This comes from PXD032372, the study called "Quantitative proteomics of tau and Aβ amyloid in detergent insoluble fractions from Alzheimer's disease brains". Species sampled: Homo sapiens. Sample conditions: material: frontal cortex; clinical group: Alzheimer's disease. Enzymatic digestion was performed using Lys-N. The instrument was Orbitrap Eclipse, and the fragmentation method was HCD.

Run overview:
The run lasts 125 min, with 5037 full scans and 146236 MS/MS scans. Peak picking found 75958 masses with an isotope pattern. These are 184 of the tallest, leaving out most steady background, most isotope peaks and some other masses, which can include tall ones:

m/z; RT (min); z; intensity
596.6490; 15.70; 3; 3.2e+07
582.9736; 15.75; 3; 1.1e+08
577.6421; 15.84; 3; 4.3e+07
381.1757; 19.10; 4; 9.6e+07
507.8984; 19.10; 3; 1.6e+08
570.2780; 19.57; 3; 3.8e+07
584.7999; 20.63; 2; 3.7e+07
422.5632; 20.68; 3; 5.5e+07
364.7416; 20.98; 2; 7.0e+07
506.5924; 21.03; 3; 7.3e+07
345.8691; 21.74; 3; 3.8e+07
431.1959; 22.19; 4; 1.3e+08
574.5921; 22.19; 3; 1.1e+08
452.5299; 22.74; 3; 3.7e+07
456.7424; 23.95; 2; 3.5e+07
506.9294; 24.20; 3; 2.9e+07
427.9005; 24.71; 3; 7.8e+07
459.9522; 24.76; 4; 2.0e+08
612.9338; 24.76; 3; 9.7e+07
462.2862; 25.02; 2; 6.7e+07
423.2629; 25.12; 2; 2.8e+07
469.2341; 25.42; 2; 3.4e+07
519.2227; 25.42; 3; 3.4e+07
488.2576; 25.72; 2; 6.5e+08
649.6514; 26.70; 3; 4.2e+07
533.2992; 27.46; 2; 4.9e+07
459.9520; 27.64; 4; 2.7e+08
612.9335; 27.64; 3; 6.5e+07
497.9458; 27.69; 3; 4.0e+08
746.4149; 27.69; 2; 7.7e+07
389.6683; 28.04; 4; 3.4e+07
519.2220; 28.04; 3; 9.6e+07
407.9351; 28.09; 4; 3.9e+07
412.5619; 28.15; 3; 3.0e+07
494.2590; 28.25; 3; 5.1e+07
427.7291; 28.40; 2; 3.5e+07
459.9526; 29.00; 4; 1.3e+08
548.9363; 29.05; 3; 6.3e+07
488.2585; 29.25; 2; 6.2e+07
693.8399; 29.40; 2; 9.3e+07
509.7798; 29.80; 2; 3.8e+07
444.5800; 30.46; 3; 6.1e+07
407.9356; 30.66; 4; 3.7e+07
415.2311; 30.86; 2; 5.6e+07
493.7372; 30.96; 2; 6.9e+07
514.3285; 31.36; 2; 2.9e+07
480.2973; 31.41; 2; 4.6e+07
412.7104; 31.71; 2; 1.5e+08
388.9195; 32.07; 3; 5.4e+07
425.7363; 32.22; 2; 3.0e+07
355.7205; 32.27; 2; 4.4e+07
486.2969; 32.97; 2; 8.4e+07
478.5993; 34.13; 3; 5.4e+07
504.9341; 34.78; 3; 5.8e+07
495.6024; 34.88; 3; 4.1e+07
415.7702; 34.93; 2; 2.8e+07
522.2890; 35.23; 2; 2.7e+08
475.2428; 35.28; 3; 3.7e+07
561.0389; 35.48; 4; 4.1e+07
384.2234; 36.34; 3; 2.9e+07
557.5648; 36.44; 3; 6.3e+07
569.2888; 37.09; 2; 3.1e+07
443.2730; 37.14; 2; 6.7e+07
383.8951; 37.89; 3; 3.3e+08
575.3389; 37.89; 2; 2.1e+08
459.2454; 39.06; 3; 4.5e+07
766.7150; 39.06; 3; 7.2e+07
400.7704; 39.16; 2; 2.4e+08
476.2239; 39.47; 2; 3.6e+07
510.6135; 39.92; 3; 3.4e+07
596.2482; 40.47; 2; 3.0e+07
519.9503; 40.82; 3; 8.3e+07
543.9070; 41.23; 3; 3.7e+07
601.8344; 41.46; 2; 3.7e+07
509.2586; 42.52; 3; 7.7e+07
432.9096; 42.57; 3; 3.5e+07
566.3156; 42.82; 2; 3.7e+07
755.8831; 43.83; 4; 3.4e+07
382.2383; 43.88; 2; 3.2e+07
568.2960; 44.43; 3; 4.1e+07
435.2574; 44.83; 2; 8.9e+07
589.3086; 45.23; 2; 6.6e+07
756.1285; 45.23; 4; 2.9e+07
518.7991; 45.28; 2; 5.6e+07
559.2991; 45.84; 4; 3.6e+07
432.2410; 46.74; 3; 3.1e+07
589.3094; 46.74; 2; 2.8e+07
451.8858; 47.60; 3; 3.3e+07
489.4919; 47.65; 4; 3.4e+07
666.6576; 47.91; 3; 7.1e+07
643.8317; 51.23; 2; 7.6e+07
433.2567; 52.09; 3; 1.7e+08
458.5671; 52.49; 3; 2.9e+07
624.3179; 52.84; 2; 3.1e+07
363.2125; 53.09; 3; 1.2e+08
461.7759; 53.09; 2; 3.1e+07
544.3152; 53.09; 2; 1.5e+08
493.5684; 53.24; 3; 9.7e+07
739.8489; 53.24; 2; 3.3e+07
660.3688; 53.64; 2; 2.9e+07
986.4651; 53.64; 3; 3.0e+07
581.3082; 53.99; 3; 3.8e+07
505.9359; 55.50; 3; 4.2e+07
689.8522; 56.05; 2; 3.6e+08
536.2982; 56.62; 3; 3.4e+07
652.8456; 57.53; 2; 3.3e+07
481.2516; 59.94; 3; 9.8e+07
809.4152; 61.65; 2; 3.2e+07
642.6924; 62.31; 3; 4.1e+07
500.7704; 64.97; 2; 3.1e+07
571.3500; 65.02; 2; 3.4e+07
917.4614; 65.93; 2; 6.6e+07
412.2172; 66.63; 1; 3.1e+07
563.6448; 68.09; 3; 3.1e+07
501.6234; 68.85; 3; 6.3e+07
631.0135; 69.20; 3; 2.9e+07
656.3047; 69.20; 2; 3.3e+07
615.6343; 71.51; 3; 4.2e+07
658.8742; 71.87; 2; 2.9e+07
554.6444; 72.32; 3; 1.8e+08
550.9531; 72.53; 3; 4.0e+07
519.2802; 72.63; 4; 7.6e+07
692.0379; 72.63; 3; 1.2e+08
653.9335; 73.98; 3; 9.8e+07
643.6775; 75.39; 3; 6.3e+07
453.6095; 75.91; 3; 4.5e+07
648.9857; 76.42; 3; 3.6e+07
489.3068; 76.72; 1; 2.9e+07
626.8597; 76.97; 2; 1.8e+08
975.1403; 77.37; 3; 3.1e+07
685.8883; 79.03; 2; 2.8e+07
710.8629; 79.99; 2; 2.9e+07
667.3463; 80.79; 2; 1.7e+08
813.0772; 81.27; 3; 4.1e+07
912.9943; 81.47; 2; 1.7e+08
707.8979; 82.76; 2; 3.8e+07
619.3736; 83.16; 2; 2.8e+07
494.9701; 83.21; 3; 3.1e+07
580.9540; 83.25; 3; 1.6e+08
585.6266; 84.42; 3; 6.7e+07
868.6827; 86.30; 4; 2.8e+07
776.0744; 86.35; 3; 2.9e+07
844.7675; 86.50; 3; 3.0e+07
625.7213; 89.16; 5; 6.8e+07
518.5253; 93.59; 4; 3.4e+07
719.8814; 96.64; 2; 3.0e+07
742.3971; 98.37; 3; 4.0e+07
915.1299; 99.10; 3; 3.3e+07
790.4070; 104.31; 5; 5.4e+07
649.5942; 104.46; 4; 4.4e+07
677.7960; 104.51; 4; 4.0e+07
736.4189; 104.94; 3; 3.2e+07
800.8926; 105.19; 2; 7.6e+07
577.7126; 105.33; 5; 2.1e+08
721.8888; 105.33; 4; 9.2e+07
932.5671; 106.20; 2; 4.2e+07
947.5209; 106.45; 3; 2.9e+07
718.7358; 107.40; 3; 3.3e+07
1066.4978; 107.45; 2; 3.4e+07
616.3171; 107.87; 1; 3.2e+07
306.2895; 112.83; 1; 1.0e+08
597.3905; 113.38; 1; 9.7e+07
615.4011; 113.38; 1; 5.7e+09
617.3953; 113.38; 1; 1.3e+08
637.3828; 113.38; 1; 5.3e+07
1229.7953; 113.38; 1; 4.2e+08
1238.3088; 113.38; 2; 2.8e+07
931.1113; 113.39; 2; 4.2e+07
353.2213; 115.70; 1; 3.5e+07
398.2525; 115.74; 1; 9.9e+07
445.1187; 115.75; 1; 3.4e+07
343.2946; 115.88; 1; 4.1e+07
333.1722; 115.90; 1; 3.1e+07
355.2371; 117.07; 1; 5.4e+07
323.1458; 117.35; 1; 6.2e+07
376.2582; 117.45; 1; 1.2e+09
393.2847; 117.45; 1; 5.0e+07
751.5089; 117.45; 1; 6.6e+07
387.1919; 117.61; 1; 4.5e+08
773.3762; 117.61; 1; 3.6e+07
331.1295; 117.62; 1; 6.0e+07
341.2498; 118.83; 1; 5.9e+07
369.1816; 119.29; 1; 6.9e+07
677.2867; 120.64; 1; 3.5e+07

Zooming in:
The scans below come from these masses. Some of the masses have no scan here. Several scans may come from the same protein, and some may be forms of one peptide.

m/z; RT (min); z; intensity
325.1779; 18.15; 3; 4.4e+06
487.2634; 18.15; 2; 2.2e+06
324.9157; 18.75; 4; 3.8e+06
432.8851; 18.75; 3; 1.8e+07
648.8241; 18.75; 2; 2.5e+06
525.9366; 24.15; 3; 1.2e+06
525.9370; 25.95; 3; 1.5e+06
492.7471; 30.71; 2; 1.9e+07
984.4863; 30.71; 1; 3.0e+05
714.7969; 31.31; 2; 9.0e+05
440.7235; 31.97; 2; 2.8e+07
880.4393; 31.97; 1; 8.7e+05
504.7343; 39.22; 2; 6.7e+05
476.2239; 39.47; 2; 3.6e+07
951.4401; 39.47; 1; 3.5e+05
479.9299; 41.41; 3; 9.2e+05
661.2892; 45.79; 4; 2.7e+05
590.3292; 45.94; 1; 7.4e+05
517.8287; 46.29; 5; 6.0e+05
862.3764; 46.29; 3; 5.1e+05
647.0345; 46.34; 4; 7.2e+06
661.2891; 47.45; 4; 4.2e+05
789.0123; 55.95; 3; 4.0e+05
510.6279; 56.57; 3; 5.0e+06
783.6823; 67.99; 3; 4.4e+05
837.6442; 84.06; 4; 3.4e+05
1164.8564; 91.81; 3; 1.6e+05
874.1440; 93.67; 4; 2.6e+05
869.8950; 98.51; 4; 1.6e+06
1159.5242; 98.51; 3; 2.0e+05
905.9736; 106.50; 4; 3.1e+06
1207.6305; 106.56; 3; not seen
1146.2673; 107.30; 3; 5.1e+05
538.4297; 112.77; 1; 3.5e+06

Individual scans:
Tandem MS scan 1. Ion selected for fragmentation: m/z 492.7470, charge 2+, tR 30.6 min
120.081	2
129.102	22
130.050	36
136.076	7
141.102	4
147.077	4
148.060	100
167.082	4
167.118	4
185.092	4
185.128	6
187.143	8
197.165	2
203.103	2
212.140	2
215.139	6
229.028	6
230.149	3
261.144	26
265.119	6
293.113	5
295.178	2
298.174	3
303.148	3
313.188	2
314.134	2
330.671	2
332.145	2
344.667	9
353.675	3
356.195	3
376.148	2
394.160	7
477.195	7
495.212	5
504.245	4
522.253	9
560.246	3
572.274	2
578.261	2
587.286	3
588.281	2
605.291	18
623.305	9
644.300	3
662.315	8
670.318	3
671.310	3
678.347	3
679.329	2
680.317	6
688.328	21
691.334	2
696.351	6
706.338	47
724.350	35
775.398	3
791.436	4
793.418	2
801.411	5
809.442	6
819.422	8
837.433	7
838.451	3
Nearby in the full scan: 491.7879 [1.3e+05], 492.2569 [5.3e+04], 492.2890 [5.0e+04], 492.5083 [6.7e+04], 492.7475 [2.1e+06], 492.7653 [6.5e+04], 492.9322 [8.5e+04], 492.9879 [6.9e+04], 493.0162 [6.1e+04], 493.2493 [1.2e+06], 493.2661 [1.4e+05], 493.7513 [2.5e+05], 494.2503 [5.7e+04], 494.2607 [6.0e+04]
Fragment annotation:
  148.060 y1
  261.144 y2
  230.149 b2
  522.253 b4
  623.305 b5
  724.350 b6
  837.433 b7
  130.050 y1-H2O
  212.140 b2-H2O
  504.245 b4-H2O
  605.291 b5-H2O
  303.148 b5-H2O²⁺
  706.338 b6-H2O
  353.675 b6-H2O²⁺
  819.422 b7-H2O
  696.351 a6
  809.442 a7
  185.092 internal TT-H2O
  187.143 internal TL-CO
  203.103 internal TT
  215.139 internal TL
  265.119 internal TY
  293.113 internal YE
  314.134 internal ETT-H2O
  332.145 internal ETT
  376.148 internal TYE-H2O
  394.160 internal TYE
  136.076 Y immonium
Likeliest peptide: KTYETTLE [99%]
Source protein: Albumin (ALB, P02768)

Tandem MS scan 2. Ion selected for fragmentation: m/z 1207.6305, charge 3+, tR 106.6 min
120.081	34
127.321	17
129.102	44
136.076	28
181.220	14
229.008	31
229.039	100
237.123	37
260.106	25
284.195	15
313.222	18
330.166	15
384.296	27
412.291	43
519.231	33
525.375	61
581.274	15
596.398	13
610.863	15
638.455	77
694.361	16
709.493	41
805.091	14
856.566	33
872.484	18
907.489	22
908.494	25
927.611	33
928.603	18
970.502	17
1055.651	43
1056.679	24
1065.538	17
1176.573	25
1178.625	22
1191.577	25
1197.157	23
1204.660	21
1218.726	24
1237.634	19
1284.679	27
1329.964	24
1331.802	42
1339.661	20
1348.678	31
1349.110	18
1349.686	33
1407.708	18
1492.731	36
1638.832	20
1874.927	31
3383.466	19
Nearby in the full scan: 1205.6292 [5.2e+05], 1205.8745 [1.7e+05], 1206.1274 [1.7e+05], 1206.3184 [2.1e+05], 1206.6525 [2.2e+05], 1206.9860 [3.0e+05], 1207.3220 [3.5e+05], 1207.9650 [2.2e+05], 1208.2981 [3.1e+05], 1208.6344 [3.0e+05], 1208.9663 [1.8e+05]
Fragment annotation:
  237.123 y2
  313.222 b3
  412.291 b4
  525.375 b5
  638.455 b6
  709.493 b7
  856.566 b8
  927.611 b9
  1055.651 b10
  1218.726 b11
  1331.802 b12
  384.296 a4
  284.195 internal ALV
  330.166 internal EVT
  120.081 F immonium
  136.076 Y immonium
Likeliest peptide: KALVLIAFAQYLQQC[+57.0215]PFEDHVKLVNEVTEFA [90%]
Source protein: Albumin (ALB, P02768)

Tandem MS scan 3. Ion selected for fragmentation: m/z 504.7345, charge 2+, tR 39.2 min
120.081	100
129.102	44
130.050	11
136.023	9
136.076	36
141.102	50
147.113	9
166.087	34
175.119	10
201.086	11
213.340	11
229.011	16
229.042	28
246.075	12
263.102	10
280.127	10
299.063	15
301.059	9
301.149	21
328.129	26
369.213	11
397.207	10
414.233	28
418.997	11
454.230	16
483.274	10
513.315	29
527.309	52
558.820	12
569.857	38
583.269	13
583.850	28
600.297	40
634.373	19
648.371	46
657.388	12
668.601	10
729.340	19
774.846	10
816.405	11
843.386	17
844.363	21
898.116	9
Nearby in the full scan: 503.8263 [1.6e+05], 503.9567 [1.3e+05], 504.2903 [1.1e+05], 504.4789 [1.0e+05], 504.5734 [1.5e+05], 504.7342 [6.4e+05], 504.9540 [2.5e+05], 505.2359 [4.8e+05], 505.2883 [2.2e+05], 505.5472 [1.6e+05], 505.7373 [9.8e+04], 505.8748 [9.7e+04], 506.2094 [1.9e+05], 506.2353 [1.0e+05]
Fragment annotation:
  166.087 y1
  280.127 y2
  301.149 b2
  414.233 b3
  600.297 b5
  729.340 b6
  843.386 b7
  263.102 y2-NH3
  397.207 b3-NH3
  454.230 b4-NH3
  583.269 b5-NH3
  120.081 F immonium
Likeliest peptide: KD[+57.0215]LGEENF [55%]; else [+57.0215]-KDLGEENF [20%]
The site of the modification is ambiguous.
Source protein: Albumin (ALB, P02768), if the peptide is right

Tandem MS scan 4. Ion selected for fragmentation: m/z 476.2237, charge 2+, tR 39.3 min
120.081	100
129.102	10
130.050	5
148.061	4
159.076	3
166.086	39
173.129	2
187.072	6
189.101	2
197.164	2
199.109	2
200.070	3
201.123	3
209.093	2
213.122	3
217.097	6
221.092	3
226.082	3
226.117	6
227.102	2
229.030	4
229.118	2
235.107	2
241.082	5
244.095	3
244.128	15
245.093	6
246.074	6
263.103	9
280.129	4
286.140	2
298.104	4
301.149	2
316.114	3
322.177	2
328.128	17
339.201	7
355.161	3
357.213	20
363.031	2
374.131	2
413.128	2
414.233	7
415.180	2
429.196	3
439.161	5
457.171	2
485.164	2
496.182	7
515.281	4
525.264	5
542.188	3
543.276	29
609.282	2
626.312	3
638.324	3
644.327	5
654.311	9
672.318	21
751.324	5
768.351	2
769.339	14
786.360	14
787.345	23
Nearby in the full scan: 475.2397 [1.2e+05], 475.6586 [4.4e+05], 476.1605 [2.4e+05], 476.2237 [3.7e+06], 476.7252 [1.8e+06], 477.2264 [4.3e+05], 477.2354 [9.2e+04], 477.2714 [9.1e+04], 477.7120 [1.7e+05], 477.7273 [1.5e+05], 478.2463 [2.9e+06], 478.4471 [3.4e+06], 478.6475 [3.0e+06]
Fragment annotation:
  166.086 y1
  280.129 y2
  244.128 b2
  357.213 b3
  414.233 b4
  543.276 b5
  672.318 b6
  786.360 b7
  263.103 y2-NH3
  226.117 b2-H2O
  227.102 b2-NH3
  339.201 b3-H2O
  199.109 b4-NH3²⁺
  525.264 b5-H2O
  654.311 b6-H2O
  768.351 b7-H2O
  769.339 b7-NH3
  515.281 a5
  644.327 a6
  159.076 internal GE-CO
  187.072 internal GE
  201.123 internal DL-CO
  229.118 internal DL
  286.140 internal DLG
  298.104 internal GEE-H2O
  316.114 internal GEE
  415.180 internal DLGE
  429.196 internal LGEE
  120.081 F immonium
Likeliest peptide: KDLGEENF [99%]
Source protein: Albumin (ALB, P02768)

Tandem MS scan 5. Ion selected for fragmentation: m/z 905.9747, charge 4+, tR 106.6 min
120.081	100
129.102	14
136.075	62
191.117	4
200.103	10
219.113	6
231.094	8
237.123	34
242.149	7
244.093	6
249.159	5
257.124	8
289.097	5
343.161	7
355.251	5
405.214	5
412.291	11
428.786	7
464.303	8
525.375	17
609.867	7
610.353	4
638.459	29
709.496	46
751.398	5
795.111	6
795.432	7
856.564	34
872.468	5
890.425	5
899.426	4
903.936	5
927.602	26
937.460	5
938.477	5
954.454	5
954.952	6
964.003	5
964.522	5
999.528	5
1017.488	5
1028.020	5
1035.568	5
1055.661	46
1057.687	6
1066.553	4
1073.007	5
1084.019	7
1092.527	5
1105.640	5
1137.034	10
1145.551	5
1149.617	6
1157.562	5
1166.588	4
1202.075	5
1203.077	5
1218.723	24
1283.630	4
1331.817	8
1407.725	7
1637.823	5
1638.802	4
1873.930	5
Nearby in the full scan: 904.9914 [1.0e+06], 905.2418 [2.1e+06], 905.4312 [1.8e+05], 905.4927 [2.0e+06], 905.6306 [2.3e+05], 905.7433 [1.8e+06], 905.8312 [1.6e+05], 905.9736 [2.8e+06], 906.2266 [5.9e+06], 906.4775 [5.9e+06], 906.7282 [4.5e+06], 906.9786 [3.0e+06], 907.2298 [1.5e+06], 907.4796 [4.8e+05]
Same neutral mass as scan 2, in a different charge state and at about the same time. The peaks in common include scan 2's b6, b7, b8, b9, b10, b11, b12 and y2.
Fragment annotation:
  237.123 y2
  1149.617 y10
  1873.930 y16
  937.460 y16²⁺
  1017.488 y17²⁺
  1145.551 y19²⁺
  1202.075 y20²⁺
  412.291 b4
  525.375 b5
  638.459 b6
  709.496 b7
  355.251 b7²⁺
  856.564 b8
  428.786 b8²⁺
  927.602 b9
  464.303 b9²⁺
  1055.661 b10
  1218.723 b11
  609.867 b11²⁺
  1331.817 b12
  219.113 y2-H2O
  890.425 y8-H2O
  1073.007 y18-NH3²⁺
  1137.034 y19-NH3²⁺
  200.103 internal AQ
  242.149 internal LQ
  244.093 internal NE
  257.124 internal QQ
  289.097 internal QC[+57.0215]
  343.161 internal VNE
  405.214 internal QYL
  120.081 F immonium
  136.075 Y immonium
Likeliest peptide: KALVLIAFAQYLQQC[+57.0215]PFEDHVKLVNEVTEFA [90%]
Source protein: Albumin (ALB, P02768)

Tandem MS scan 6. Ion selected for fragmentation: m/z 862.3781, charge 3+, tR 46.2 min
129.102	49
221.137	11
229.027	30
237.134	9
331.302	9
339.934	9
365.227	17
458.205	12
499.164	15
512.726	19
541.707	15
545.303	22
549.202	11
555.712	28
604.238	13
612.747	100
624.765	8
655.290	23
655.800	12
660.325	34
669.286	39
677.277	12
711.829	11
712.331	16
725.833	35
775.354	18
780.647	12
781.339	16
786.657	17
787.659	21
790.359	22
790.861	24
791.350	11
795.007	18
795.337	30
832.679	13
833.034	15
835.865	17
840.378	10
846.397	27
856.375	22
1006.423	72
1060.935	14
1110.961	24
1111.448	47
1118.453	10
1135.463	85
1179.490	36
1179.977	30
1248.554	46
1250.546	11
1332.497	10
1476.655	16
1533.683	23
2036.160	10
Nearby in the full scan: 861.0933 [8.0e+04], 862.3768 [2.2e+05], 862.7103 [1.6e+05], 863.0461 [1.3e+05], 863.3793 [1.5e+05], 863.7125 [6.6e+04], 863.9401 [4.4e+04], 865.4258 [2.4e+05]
Fragment annotation:
  545.303 y5
  660.325 y6
  775.354 y7
  846.397 y8
  1006.423 y9
  1135.463 y10
  1248.554 y11
  1476.655 y13
  1533.683 y14
  835.865 y15²⁺
  1110.961 y19²⁺
  1179.490 y20²⁺
  786.657 y20³⁺
  365.227 b3
  612.747 b10²⁺
  669.286 b11²⁺
  725.833 b12²⁺
  790.359 b13²⁺
  1118.453 y10-NH3
  604.238 b10-NH3²⁺
  781.339 b13-H2O²⁺
  856.375 prec-H2O³⁺
  237.134 internal VH
  790.861 b13²⁺ isotope
Likeliest peptide: KVHTEC[+57.0215]C[+57.0215]HGDLLEC[+57.0215]ADDRADLA [99%]
Source protein: Albumin (ALB, P02768)

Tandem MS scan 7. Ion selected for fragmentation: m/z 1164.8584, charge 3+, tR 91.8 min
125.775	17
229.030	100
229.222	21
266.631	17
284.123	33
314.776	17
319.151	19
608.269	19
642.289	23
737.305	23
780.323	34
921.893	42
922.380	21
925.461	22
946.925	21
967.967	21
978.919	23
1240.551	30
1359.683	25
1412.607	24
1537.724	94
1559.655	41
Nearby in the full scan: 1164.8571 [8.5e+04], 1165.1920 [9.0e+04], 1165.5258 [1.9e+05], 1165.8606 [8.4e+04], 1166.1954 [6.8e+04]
Fragment annotation:
  608.269 y5
  737.305 y6
  1240.551 y11
  1537.724 y14
  925.461 b8
  642.289 b11²⁺
  1412.607 b12
  1559.655 b13
  780.323 b13²⁺
  921.893 b16²⁺
  284.123 internal PAD
Likeliest peptide: KSHC[+57.0215]IAEVENDEM[+15.9949]PADLPSLAADFVESKDVC[+57.0215] [90%]
Source protein: Albumin (ALB, P02768)

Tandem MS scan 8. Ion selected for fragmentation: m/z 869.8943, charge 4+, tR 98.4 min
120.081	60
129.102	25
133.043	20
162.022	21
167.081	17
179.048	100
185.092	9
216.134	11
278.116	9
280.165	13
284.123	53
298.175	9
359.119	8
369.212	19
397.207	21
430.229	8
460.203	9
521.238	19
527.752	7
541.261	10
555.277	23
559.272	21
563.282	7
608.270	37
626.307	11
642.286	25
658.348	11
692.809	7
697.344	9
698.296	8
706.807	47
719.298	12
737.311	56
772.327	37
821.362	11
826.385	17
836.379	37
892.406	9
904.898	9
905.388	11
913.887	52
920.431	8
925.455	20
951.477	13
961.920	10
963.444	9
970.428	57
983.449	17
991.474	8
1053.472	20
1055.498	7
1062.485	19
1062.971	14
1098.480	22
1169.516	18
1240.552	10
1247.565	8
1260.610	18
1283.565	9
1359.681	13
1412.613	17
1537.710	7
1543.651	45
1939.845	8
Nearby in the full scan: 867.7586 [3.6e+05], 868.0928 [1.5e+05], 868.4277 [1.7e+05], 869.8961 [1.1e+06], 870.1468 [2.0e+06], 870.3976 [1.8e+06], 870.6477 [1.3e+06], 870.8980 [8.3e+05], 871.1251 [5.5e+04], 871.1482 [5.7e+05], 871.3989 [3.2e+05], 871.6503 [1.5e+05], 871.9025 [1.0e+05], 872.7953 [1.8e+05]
Compared with scan 7, the neutral mass is about 16.01 Da lighter. Recurring here: that scan's b8, b11²⁺, b12, y5, y6, y11 and y14. Moved by the same mass, divided by the ion's charge: scan 7's b13 to 1543.651, b13²⁺ to 772.327, b16²⁺ to 913.887.
Fragment annotation:
  179.048 y1
  278.116 y2
  521.238 y4
  608.270 y5
  737.311 y6
  836.379 y7
  983.449 y8
  1098.480 y9
  1169.516 y10
  1240.552 y11
  1537.710 y14
  216.134 b2
  626.307 b5
  697.344 b6
  826.385 b7
  925.455 b8
  527.752 b9²⁺
  1283.565 b11
  642.286 b11²⁺
  1412.613 b12
  706.807 b12²⁺
  1543.651 b13
  772.327 b13²⁺
  913.887 b16²⁺
  1939.845 b17
  970.428 b17²⁺
  1247.565 b23²⁺
  719.298 y6-H2O
  698.296 b12-NH3²⁺
  961.920 b17-NH3²⁺
  1053.472 b19-H2O²⁺
  167.081 internal PS-H2O
  185.092 internal PS
  280.165 internal LPS-H2O
  284.123 internal PAD
  298.175 internal LPS
  359.119 internal END
  369.212 internal PSLA
  397.207 internal PADL
  430.229 internal SKDV
  460.203 internal ESKD
  555.277 internal PSLAAD
  120.081 F immonium
  133.043 C(cam) immonium
Likeliest peptide: KSHC[+57.0215]IAEVENDEMPADLPSLAADFVESKDVC[+57.0215] [99%]
Source protein: Albumin (ALB, P02768)

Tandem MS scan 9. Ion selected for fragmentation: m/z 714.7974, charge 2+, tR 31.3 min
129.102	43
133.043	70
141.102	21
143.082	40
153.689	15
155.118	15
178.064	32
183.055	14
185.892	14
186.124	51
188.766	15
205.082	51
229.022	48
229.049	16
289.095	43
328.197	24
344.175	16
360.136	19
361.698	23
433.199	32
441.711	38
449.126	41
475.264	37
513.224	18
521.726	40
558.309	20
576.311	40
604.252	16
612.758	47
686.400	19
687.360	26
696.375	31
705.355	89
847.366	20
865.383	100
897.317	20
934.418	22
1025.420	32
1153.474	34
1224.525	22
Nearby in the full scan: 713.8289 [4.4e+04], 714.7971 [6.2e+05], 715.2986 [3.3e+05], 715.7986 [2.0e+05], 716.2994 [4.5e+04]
Fragment annotation:
  205.082 y2
  186.124 b1
  328.197 b3
  475.264 b4
  576.311 b5
  705.355 b6
  865.383 b7
  433.199 b7²⁺
  1025.420 b8
  1153.474 b9
  1224.525 b10
  612.758 b10²⁺
  558.309 b5-H2O
  344.175 b6-H2O²⁺
  847.366 b7-H2O
  604.252 b10-NH3²⁺
  143.082 internal AA
  289.095 internal C[+57.0215]Q
  449.126 internal C[+57.0215]C[+57.0215]Q
  133.043 C(cam) immonium
Likeliest peptide: [+57.0215]-KAAFTEC[+57.0215]C[+57.0215]QAAD [60%]; else K[+57.0215]AAFTEC[+57.0215]C[+57.0215]QAAD [20%]
The site of the modification is ambiguous.
Source protein: Albumin (ALB, P02768)

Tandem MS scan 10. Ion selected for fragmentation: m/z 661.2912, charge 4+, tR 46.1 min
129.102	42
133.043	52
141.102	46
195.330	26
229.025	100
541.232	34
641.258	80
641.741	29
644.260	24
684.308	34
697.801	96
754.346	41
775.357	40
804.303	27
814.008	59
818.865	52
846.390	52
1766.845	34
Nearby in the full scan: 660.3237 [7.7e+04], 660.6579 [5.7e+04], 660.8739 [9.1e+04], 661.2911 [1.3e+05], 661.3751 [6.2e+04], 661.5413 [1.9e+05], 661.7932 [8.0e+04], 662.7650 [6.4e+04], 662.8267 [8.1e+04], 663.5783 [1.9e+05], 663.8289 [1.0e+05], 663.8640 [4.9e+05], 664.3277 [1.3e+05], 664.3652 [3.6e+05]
Fragment annotation:
  775.357 y7
  846.390 y8
  641.258 b10²⁺
  697.801 b11²⁺
  754.346 b12²⁺
  818.865 b13²⁺
  814.008 b20³⁺
  133.043 C(cam) immonium
Likeliest peptide: KVHTEC[+57.0215]C[+57.0215]H[+57.0215]GDLLEC[+57.0215]ADDRADLA [15%]; else KVH[+57.0215]TEC[+57.0215]C[+57.0215]HGDLLEC[+57.0215]ADDRADLA [10%]; else KVHTEC[+57.0215]C[+57.0215]HGD[+57.0215]LLEC[+57.0215]ADDRADLA [5%]; else KVHTE[+57.0215]C[+57.0215]C[+57.0215]HGDLLEC[+57.0215]ADDRADLA [5%]
The site of the modification is ambiguous.
Source protein: Albumin (ALB, P02768), if the peptide is right

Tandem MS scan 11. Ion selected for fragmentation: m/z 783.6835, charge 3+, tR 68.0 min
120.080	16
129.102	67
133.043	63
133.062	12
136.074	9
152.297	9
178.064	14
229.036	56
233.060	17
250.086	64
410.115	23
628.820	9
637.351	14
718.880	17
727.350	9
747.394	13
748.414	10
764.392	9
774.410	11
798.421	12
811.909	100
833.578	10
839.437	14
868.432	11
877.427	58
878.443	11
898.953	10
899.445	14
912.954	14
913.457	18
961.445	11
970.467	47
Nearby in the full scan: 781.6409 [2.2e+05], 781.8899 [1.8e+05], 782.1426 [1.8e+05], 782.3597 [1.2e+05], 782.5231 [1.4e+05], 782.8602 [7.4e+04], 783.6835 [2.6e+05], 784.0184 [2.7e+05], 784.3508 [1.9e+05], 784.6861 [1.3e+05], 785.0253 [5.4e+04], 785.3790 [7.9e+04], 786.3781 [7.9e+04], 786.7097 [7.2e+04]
Fragment annotation:
  250.086 y2
  410.115 y3
  774.410 b7
  637.351 b11²⁺
  718.880 b12²⁺
  747.394 b13²⁺
  811.909 b14²⁺
  877.427 b15²⁺
  912.954 b16²⁺
  970.467 b17²⁺
  868.432 b15-H2O²⁺
  133.043 C(cam) immonium
  136.074 Y immonium
  913.457 b16²⁺ isotope
Likeliest peptide: KLC[+57.0215]TVATLRETYGEMADC[+57.0215]C[+57.0215]A [90%]
Source protein: Albumin (ALB, P02768)

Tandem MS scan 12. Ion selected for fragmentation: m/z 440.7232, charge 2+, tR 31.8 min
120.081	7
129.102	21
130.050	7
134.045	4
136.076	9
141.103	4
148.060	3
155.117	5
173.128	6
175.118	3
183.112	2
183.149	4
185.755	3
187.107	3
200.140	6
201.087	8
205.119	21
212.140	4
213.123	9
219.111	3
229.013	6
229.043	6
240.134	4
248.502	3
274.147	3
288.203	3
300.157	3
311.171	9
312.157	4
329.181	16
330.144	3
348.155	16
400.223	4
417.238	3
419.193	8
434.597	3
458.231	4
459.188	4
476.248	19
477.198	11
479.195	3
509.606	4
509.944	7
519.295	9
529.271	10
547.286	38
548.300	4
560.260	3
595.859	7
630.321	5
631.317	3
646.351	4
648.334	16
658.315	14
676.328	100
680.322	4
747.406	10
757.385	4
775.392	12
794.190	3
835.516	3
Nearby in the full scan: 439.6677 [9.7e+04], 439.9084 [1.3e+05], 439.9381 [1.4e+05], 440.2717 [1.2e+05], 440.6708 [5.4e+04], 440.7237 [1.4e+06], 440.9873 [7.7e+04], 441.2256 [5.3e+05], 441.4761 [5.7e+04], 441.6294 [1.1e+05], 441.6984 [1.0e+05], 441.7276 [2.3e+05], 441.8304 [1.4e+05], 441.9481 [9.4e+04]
Fragment annotation:
  205.119 y2
  200.140 b2
  329.181 b3
  476.248 b4
  547.286 b5
  274.147 b5²⁺
  676.328 b6
  775.392 b7
  187.107 y2-H2O
  183.112 b2-NH3
  311.171 b3-H2O
  312.157 b3-NH3
  529.271 b5-H2O
  658.315 b6-H2O
  757.385 b7-H2O
  648.334 a6
  747.406 a7
  201.087 internal AE
  219.111 internal FA
  300.157 internal AEV
  330.144 internal AEF-H2O
  348.155 internal AEF
  419.193 internal AEFA
  477.198 internal EFAE
  120.081 F immonium
Likeliest peptide: KAEFAEVS [99%]
Source protein: Albumin (ALB, P02768)

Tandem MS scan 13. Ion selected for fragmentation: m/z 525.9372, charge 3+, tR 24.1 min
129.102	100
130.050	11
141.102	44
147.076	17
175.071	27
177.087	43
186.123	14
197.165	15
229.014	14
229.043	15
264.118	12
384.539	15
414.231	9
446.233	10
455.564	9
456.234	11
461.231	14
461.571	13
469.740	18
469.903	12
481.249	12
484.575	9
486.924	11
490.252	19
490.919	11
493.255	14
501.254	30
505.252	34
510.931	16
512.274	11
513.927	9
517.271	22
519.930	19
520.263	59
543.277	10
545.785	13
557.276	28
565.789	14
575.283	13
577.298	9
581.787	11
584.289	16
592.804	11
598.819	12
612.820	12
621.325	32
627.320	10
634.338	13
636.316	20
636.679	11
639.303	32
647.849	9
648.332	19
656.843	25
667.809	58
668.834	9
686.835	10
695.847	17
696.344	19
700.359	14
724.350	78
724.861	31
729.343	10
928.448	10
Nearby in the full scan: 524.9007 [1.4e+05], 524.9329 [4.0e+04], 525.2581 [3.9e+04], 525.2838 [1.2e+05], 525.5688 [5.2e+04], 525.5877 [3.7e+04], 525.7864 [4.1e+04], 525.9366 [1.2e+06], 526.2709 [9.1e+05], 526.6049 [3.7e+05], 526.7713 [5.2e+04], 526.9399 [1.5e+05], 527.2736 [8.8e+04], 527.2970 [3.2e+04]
Fragment annotation:
  177.087 y2
  264.118 y3
  520.263 y6
  517.271 y10²⁺
  581.787 y11²⁺
  667.809 y12²⁺
  724.350 y13²⁺
  414.231 b3
  543.277 b4
  557.276 b9²⁺
  621.325 b10²⁺
  656.843 b11²⁺
  700.359 b12²⁺
  612.820 b10-NH3²⁺
  648.332 b11-NH3²⁺
  519.930 prec-H2O³⁺
Likeliest peptide: KLD[+57.0215]ELRDEGKASSA [70%]
Source protein: Albumin (ALB, P02768), if the peptide is right

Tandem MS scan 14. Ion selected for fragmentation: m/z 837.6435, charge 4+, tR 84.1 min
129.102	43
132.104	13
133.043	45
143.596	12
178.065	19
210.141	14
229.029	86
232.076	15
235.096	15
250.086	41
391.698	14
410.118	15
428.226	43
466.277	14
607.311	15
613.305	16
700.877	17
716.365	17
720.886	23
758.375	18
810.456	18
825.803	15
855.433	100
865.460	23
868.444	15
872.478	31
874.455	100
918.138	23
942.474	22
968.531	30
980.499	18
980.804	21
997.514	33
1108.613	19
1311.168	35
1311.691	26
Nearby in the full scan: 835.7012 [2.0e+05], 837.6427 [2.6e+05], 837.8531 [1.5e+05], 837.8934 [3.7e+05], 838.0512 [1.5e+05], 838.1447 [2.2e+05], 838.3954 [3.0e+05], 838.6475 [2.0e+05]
Against scan 11, this peptide measures about 998.52 Da heavier. Recurring here: that scan's y2 and y3. Shifted by that mass, divided by the ion's charge: scan 11's b14²⁺ to 1311.168 (b23²⁺ here).
Fragment annotation:
  250.086 y2
  410.118 y3
  466.277 b4
  700.877 b12²⁺
  1311.168 b23²⁺
  874.455 b23³⁺
  918.138 b24³⁺
  232.076 y2-H2O
  810.456 b7-NH3
  133.043 C(cam) immonium
Likeliest peptide: KSLHTLFGDKLC[+57.0215]TVATLRETYGEMADC[+57.0215]C[+57.0215]A [60%]
Source protein: Albumin (ALB, P02768), if the peptide is right

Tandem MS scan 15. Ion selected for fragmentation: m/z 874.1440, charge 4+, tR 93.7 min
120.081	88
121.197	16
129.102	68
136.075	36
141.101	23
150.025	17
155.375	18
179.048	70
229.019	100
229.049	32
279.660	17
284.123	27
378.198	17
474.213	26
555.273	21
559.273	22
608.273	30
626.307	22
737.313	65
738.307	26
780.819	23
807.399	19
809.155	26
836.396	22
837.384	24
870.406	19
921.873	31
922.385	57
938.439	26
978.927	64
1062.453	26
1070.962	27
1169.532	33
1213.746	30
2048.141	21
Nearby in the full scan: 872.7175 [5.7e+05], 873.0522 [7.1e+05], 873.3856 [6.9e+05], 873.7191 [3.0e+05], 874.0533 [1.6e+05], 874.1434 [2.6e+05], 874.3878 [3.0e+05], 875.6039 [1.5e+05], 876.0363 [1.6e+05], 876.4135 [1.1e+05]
Relative to scan 7, this peptide measures about 0.99 Da heavier. Recurring here: that scan's y5 and y6. Shifted by that mass, divided by the ion's charge: that scan's b13²⁺ to 780.819, b16²⁺ to 922.385.
Fragment annotation:
  179.048 y1
  608.273 y5
  737.313 y6
  836.396 y7
  626.307 b5
  1169.532 b10
  780.819 b13²⁺
  922.385 b16²⁺
  978.927 b17²⁺
  1070.962 b19²⁺
  1062.453 b19-NH3²⁺
  284.123 internal PAD
  120.081 F immonium
Likeliest peptide: KSHC[+57.0215]IAEVEN[+0.9840]DEM[+15.9949]PADLPSLAADFVESKDVC[+57.0215] [80%]
Source protein: Albumin (ALB, P02768), if the peptide is right

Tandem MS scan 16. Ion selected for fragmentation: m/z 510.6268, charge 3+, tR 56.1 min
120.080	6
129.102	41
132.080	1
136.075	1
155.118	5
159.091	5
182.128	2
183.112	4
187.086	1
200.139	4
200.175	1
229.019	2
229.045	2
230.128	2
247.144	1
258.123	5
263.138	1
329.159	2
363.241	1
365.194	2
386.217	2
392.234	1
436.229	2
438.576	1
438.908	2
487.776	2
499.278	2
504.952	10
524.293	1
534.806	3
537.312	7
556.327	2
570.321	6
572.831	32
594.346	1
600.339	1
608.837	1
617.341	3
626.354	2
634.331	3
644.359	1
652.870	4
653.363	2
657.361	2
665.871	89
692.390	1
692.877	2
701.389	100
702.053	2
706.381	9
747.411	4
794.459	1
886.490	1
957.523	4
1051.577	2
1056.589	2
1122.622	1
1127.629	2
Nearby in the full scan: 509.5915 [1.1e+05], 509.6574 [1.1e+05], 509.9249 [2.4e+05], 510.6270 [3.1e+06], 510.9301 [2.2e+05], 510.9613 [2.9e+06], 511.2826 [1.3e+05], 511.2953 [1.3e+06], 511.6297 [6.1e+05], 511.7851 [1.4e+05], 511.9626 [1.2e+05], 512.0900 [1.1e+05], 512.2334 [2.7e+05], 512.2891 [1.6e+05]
Fragment annotation:
  263.138 y2
  634.331 y5
  747.411 y6
  487.776 y8²⁺
  537.312 y9²⁺
  572.831 y10²⁺
  665.871 y11²⁺
  701.389 y12²⁺
  200.139 b2
  386.217 b3
  556.327 b5
  392.234 b7²⁺
  886.490 y7-NH3
  957.523 y8-NH3
  1056.589 y9-NH3
  1127.629 y10-NH3
  657.361 y11-NH3²⁺
  692.390 y12-H2O²⁺
  692.877 y12-NH3²⁺
  182.128 b2-H2O
  183.112 b2-NH3
  504.952 prec-NH3³⁺
  230.128 internal AW-CO
  258.123 internal AW
  329.159 internal AWA
  120.080 F immonium
  159.091 W immonium
Likeliest peptide: KAWAVARLSQRFP [99%]
Source protein: Albumin (ALB, P02768)

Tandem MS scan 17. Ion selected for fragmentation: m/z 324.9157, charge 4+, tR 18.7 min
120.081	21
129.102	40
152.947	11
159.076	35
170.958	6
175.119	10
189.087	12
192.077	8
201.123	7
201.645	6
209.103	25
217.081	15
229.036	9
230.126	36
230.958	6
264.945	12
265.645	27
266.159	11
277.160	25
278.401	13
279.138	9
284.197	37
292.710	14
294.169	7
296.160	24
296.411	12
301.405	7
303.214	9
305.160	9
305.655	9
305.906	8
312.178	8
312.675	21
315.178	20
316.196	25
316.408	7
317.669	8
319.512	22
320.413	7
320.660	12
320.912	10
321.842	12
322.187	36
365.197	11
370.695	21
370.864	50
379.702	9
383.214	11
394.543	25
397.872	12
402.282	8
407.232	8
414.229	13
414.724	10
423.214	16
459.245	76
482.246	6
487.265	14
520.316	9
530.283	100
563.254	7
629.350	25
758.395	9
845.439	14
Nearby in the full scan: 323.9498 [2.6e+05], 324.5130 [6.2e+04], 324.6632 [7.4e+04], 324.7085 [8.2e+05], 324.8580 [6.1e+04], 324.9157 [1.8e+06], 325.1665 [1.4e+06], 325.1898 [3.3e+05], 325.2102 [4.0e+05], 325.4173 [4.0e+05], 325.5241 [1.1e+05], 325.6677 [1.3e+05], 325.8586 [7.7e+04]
Fragment annotation:
  322.187 y2
  459.245 y3
  230.126 y3²⁺
  530.283 y4
  265.645 y4²⁺
  629.350 y5
  315.178 y5²⁺
  758.395 y6
  379.702 y6²⁺
  423.214 y7²⁺
  487.265 y8²⁺
  370.864 y9³⁺
  278.401 y9⁴⁺
  394.543 y10³⁺
  296.160 y10⁴⁺
  305.160 y2-NH3
  370.695 y6-H2O²⁺
  159.076 a2
  320.413 prec-H2O⁴⁺
  320.660 prec-NH3⁴⁺
  189.087 internal SE-CO
  209.103 internal AH
  217.081 internal SE
  266.159 internal HK
  294.169 internal HR
  120.081 F immonium
  296.411 y10⁴⁺ isotope
  320.912 prec-NH3⁴⁺ isotope
Likeliest peptide: DAHKSEVAHRF [99%]
Source protein: Albumin (ALB, P02768)

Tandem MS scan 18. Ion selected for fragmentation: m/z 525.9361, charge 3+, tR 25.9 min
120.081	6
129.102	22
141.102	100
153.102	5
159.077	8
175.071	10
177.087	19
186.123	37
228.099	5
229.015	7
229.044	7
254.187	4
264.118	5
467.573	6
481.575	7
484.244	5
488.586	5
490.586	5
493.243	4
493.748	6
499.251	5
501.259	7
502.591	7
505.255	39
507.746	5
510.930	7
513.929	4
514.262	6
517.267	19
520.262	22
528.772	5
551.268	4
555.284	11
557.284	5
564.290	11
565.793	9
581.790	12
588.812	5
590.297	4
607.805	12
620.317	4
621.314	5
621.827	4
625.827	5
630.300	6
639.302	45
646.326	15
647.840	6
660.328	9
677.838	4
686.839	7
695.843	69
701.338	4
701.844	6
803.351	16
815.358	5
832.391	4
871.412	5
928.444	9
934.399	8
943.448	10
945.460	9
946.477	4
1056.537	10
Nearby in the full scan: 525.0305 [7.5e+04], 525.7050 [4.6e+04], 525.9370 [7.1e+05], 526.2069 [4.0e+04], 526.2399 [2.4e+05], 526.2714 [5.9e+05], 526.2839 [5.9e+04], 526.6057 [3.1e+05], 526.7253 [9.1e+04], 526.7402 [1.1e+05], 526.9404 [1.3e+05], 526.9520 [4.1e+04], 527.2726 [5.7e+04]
Fragment annotation:
  177.087 y2
  264.118 y3
  520.262 y6
  517.267 y10²⁺
  581.790 y11²⁺
  639.302 y12²⁺
  695.843 y13²⁺
  1056.537 b8
  528.772 b8²⁺
  557.284 b9²⁺
  159.077 y2-H2O
  630.300 y12-H2O²⁺
  686.839 y13-H2O²⁺
  141.102 b2-H2O²⁺
  647.840 b11-H2O²⁺
  175.071 internal SS
  186.123 internal GK
  514.262 internal DELR
Likeliest peptide: K[+57.0215]LDELRDEGKASSA [55%]; else [+57.0215]-KLDELRDEGKASSA [35%]
The site of the modification is ambiguous.
Source protein: Albumin (ALB, P02768)

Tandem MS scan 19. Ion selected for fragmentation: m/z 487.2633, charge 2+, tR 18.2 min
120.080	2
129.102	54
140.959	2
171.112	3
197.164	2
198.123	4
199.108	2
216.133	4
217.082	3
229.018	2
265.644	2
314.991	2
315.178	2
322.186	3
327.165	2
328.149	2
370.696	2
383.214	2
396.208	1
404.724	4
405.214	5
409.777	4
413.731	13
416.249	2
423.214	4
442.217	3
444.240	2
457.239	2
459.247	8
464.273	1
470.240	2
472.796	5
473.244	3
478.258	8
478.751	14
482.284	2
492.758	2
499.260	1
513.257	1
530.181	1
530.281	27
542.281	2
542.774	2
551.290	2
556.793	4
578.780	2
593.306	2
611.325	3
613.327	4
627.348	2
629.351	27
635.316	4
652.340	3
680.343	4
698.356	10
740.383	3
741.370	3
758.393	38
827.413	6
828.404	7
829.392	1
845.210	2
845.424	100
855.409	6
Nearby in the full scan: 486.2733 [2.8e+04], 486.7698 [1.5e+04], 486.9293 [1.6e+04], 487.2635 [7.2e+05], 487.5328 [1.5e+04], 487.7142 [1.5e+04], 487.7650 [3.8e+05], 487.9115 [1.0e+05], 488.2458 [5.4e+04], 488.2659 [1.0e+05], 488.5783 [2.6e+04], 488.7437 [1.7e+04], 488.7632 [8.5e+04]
Against scan 17, the neutral mass is about 323.12 Da lighter. The peaks in common include scan 17's y2, y3, y4, y4²⁺, y5, y5²⁺, y6 and y7²⁺.
Fragment annotation:
  322.186 y2
  459.247 y3
  530.281 y4
  265.644 y4²⁺
  629.351 y5
  315.178 y5²⁺
  758.393 y6
  845.424 y7
  423.214 y7²⁺
  216.133 b2
  444.240 b4
  652.340 b6
  404.724 b7²⁺
  442.217 y3-NH3
  513.257 y4-NH3
  740.383 y6-H2O
  741.370 y6-NH3
  370.696 y6-H2O²⁺
  827.413 y7-H2O
  828.404 y7-NH3
  198.123 b2-H2O
  199.108 b2-NH3
  327.165 b3-H2O
  328.149 b3-NH3
  635.316 b6-NH3
  396.208 b7-NH3²⁺
  416.249 a4
  478.258 prec-H2O²⁺
  478.751 prec-NH3²⁺
  171.112 internal VA
  217.082 internal SE
  464.273 internal VAHR
  120.080 F immonium
Likeliest peptide: KSEVAHRF [99%]
Source protein: Albumin (ALB, P02768)

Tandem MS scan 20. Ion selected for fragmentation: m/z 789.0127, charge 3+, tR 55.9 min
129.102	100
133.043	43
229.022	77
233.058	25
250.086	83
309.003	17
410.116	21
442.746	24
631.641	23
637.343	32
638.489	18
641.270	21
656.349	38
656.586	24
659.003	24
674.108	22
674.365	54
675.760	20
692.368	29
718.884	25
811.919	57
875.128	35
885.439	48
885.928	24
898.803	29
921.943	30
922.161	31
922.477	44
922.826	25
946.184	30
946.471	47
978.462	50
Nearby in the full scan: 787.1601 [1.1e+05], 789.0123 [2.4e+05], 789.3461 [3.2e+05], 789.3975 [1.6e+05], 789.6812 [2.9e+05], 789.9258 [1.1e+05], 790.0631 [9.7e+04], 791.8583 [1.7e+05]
Relative to scan 11, the neutral mass is about 15.99 Da heavier. The peaks in common include scan 11's b11²⁺, b12²⁺, b14²⁺, y2 and y3. Shifted by that mass, divided by the ion's charge: that scan's b15²⁺ to 885.439, b17²⁺ to 978.462.
Fragment annotation:
  250.086 y2
  410.116 y3
  637.343 b11²⁺
  718.884 b12²⁺
  811.919 b14²⁺
  885.439 b15²⁺
  978.462 b17²⁺
  656.349 b6-NH3
  133.043 C(cam) immonium
Likeliest peptide: KLC[+57.0215]TVATLRETYGEM[+15.9949]ADC[+57.0215]C[+57.0215]A [90%]
Source protein: Albumin (ALB, P02768)

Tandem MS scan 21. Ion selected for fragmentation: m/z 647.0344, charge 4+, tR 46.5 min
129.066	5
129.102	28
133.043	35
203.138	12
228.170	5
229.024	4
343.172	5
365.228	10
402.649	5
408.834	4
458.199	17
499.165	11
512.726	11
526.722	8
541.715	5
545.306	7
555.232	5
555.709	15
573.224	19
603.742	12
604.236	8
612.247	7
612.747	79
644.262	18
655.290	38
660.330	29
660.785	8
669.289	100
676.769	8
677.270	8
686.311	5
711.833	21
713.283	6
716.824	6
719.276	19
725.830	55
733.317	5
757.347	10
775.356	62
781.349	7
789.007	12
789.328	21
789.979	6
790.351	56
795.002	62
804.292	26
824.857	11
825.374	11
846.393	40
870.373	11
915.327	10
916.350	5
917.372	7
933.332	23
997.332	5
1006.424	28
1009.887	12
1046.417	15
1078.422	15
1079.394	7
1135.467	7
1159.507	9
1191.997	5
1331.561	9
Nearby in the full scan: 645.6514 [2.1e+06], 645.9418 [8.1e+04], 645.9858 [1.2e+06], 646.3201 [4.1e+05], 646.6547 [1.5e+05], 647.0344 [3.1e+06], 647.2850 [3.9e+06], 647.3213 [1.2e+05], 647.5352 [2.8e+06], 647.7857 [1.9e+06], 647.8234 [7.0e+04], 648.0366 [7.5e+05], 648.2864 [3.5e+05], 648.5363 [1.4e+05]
Same neutral mass as scan 6, at another charge and at about the same time. The peaks in common include scan 6's b12²⁺, b13²⁺, y5, y6, y7, y8, y9 and y10.
Fragment annotation:
  203.138 y2
  545.306 y5
  660.330 y6
  775.356 y7
  846.393 y8
  1006.424 y9
  1135.467 y10
  228.170 b2
  365.228 b3
  526.722 b8²⁺
  555.232 b9²⁺
  612.747 b10²⁺
  408.834 b10³⁺
  669.289 b11²⁺
  725.830 b12²⁺
  790.351 b13²⁺
  870.373 b14²⁺
  1191.997 b20²⁺
  795.002 b20³⁺
  757.347 y7-H2O
  603.742 b10-H2O²⁺
  604.236 b10-NH3²⁺
  716.824 b12-H2O²⁺
  781.349 b13-H2O²⁺
  343.172 internal DRA
  458.199 internal ADDR
  133.043 C(cam) immonium
Likeliest peptide: KVHTEC[+57.0215]C[+57.0215]HGDLLEC[+57.0215]ADDRADLA [99%]
Source protein: Albumin (ALB, P02768)

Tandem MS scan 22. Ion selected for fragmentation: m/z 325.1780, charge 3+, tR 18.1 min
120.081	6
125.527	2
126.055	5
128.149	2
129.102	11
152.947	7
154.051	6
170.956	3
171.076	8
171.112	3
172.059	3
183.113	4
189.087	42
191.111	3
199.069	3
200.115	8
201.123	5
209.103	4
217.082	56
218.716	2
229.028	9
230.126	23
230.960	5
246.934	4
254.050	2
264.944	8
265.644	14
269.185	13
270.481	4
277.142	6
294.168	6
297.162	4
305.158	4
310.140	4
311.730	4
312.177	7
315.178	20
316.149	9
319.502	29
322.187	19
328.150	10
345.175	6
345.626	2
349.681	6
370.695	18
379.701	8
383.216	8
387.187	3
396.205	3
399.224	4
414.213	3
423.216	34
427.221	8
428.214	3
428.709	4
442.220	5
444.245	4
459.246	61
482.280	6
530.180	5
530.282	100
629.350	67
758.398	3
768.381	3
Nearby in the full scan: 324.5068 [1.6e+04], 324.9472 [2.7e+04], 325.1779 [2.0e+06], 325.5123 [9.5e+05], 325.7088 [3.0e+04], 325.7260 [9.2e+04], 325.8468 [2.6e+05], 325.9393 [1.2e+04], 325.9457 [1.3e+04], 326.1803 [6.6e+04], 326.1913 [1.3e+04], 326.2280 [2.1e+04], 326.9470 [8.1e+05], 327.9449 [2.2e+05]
Same neutral mass as scan 19, at another charge and at about the same time. Shared peaks include that scan's y2, y3, y4, y4²⁺, y5, y5²⁺, y6 and y7²⁺.
Fragment annotation:
  322.187 y2
  459.246 y3
  230.126 y3²⁺
  530.282 y4
  265.644 y4²⁺
  629.350 y5
  315.178 y5²⁺
  758.398 y6
  379.701 y6²⁺
  423.216 y7²⁺
  345.175 b3
  444.245 b4
  305.158 y2-NH3
  442.220 y3-NH3
  370.695 y6-H2O²⁺
  414.213 y7-H2O²⁺
  328.150 b3-NH3
  427.221 b4-NH3
  319.502 prec-NH3³⁺
  171.112 internal VA
  189.087 internal SE-CO
  199.069 internal SE-H2O
  209.103 internal AH
  217.082 internal SE
  294.168 internal HR
  316.149 internal SEV
  387.187 internal SEVA
  120.081 F immonium
Likeliest peptide: KSEVAHRF [99%]
Source protein: Albumin (ALB, P02768)

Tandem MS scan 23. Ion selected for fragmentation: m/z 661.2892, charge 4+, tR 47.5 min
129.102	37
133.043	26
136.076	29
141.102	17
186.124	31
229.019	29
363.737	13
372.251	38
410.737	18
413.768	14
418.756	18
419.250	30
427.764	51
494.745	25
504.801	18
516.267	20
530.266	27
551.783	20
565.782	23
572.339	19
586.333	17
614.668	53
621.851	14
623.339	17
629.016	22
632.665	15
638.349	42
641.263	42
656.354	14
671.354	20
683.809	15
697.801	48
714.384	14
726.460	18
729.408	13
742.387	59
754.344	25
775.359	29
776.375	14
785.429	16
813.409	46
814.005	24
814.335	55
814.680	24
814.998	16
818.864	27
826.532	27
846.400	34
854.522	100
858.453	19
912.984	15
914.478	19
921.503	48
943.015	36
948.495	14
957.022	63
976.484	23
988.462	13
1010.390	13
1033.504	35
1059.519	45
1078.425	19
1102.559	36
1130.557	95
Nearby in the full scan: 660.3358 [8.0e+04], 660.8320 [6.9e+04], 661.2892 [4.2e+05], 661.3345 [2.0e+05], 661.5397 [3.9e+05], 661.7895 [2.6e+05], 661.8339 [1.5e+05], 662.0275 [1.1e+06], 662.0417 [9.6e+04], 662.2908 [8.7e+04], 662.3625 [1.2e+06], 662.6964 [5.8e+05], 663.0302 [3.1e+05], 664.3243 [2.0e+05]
Fragment annotation:
  775.359 y7
  846.400 y8
  641.263 b10²⁺
  697.801 b11²⁺
  754.344 b12²⁺
  818.864 b13²⁺
  814.005 b20³⁺
  133.043 C(cam) immonium
  814.335 b20³⁺ isotope
Likeliest peptide: KVHTEC[+57.0215]C[+57.0215]H[+57.0215]GDLLEC[+57.0215]ADDRADLA [10%]; else KVH[+57.0215]TEC[+57.0215]C[+57.0215]HGDLLEC[+57.0215]ADDRADLA [10%]; else KVHTEC[+57.0215]C[+57.0215]HGD[+57.0215]LLEC[+57.0215]ADDRADLA [5%]
The site of the modification is ambiguous.
Source protein: Albumin (ALB, P02768), if the peptide is right

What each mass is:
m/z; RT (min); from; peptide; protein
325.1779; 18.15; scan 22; KSEVAHRF; ALB
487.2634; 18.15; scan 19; KSEVAHRF; ALB
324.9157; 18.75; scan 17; DAHKSEVAHRF; ALB
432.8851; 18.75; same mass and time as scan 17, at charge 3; DAHKSEVAHRF; ALB
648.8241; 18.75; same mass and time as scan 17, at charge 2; DAHKSEVAHRF; ALB
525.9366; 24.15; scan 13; KLD[+57.0215]ELRDEGKASSA (uncertain); ALB, if the peptide is right
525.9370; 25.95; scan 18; K[+57.0215]LDELRDEGKASSA (site uncertain); ALB
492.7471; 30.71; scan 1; KTYETTLE; ALB
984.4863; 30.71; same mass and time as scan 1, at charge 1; KTYETTLE; ALB
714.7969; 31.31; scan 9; [+57.0215]-KAAFTEC[+57.0215]C[+57.0215]QAAD (site uncertain); ALB
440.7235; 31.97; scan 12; KAEFAEVS; ALB
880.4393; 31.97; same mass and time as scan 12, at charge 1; KAEFAEVS; ALB
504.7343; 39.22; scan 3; KD[+57.0215]LGEENF (uncertain); ALB, if the peptide is right
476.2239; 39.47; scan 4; KDLGEENF; ALB
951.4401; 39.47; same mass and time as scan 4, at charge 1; KDLGEENF; ALB
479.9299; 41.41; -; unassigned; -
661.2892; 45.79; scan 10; KVHTEC[+57.0215]C[+57.0215]H[+57.0215]GDLLEC[+57.0215]ADDRADLA (only a guess); ALB, if the peptide is right
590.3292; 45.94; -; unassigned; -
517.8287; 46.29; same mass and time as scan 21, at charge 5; KVHTEC[+57.0215]C[+57.0215]HGDLLEC[+57.0215]ADDRADLA; ALB
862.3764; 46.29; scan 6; KVHTEC[+57.0215]C[+57.0215]HGDLLEC[+57.0215]ADDRADLA; ALB
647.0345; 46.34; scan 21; KVHTEC[+57.0215]C[+57.0215]HGDLLEC[+57.0215]ADDRADLA; ALB
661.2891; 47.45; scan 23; KVHTEC[+57.0215]C[+57.0215]H[+57.0215]GDLLEC[+57.0215]ADDRADLA (only a guess); ALB, if the peptide is right
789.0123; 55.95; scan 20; KLC[+57.0215]TVATLRETYGEM[+15.9949]ADC[+57.0215]C[+57.0215]A; ALB
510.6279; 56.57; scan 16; KAWAVARLSQRFP; ALB
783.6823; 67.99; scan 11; KLC[+57.0215]TVATLRETYGEMADC[+57.0215]C[+57.0215]A; ALB
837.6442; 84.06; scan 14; KSLHTLFGDKLC[+57.0215]TVATLRETYGEMADC[+57.0215]C[+57.0215]A (uncertain); ALB, if the peptide is right
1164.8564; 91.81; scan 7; KSHC[+57.0215]IAEVENDEM[+15.9949]PADLPSLAADFVESKDVC[+57.0215]; ALB
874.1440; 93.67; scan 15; KSHC[+57.0215]IAEVEN[+0.9840]DEM[+15.9949]PADLPSLAADFVESKDVC[+57.0215] (uncertain); ALB, if the peptide is right
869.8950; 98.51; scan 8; KSHC[+57.0215]IAEVENDEMPADLPSLAADFVESKDVC[+57.0215]; ALB
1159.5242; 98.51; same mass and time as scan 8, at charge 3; KSHC[+57.0215]IAEVENDEMPADLPSLAADFVESKDVC[+57.0215]; ALB
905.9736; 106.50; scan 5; KALVLIAFAQYLQQC[+57.0215]PFEDHVKLVNEVTEFA; ALB
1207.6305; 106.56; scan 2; KALVLIAFAQYLQQC[+57.0215]PFEDHVKLVNEVTEFA; ALB
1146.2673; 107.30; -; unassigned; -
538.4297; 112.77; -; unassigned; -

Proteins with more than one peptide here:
- Scans 1, 2, 4, 5, 6, 7, 8, 9, 11, 12, 16, 17, 18, 19, 20, 21 and 22: 12 peptides of Albumin (ALB, P02768). These scans cover residues 25-74, 97-116, 186-197, 205-218, 236-256, 264-285, 310-340 and 375-382 of its 609 residues. Scans 3, 10, 13, 14, 15 and 23 may belong here too.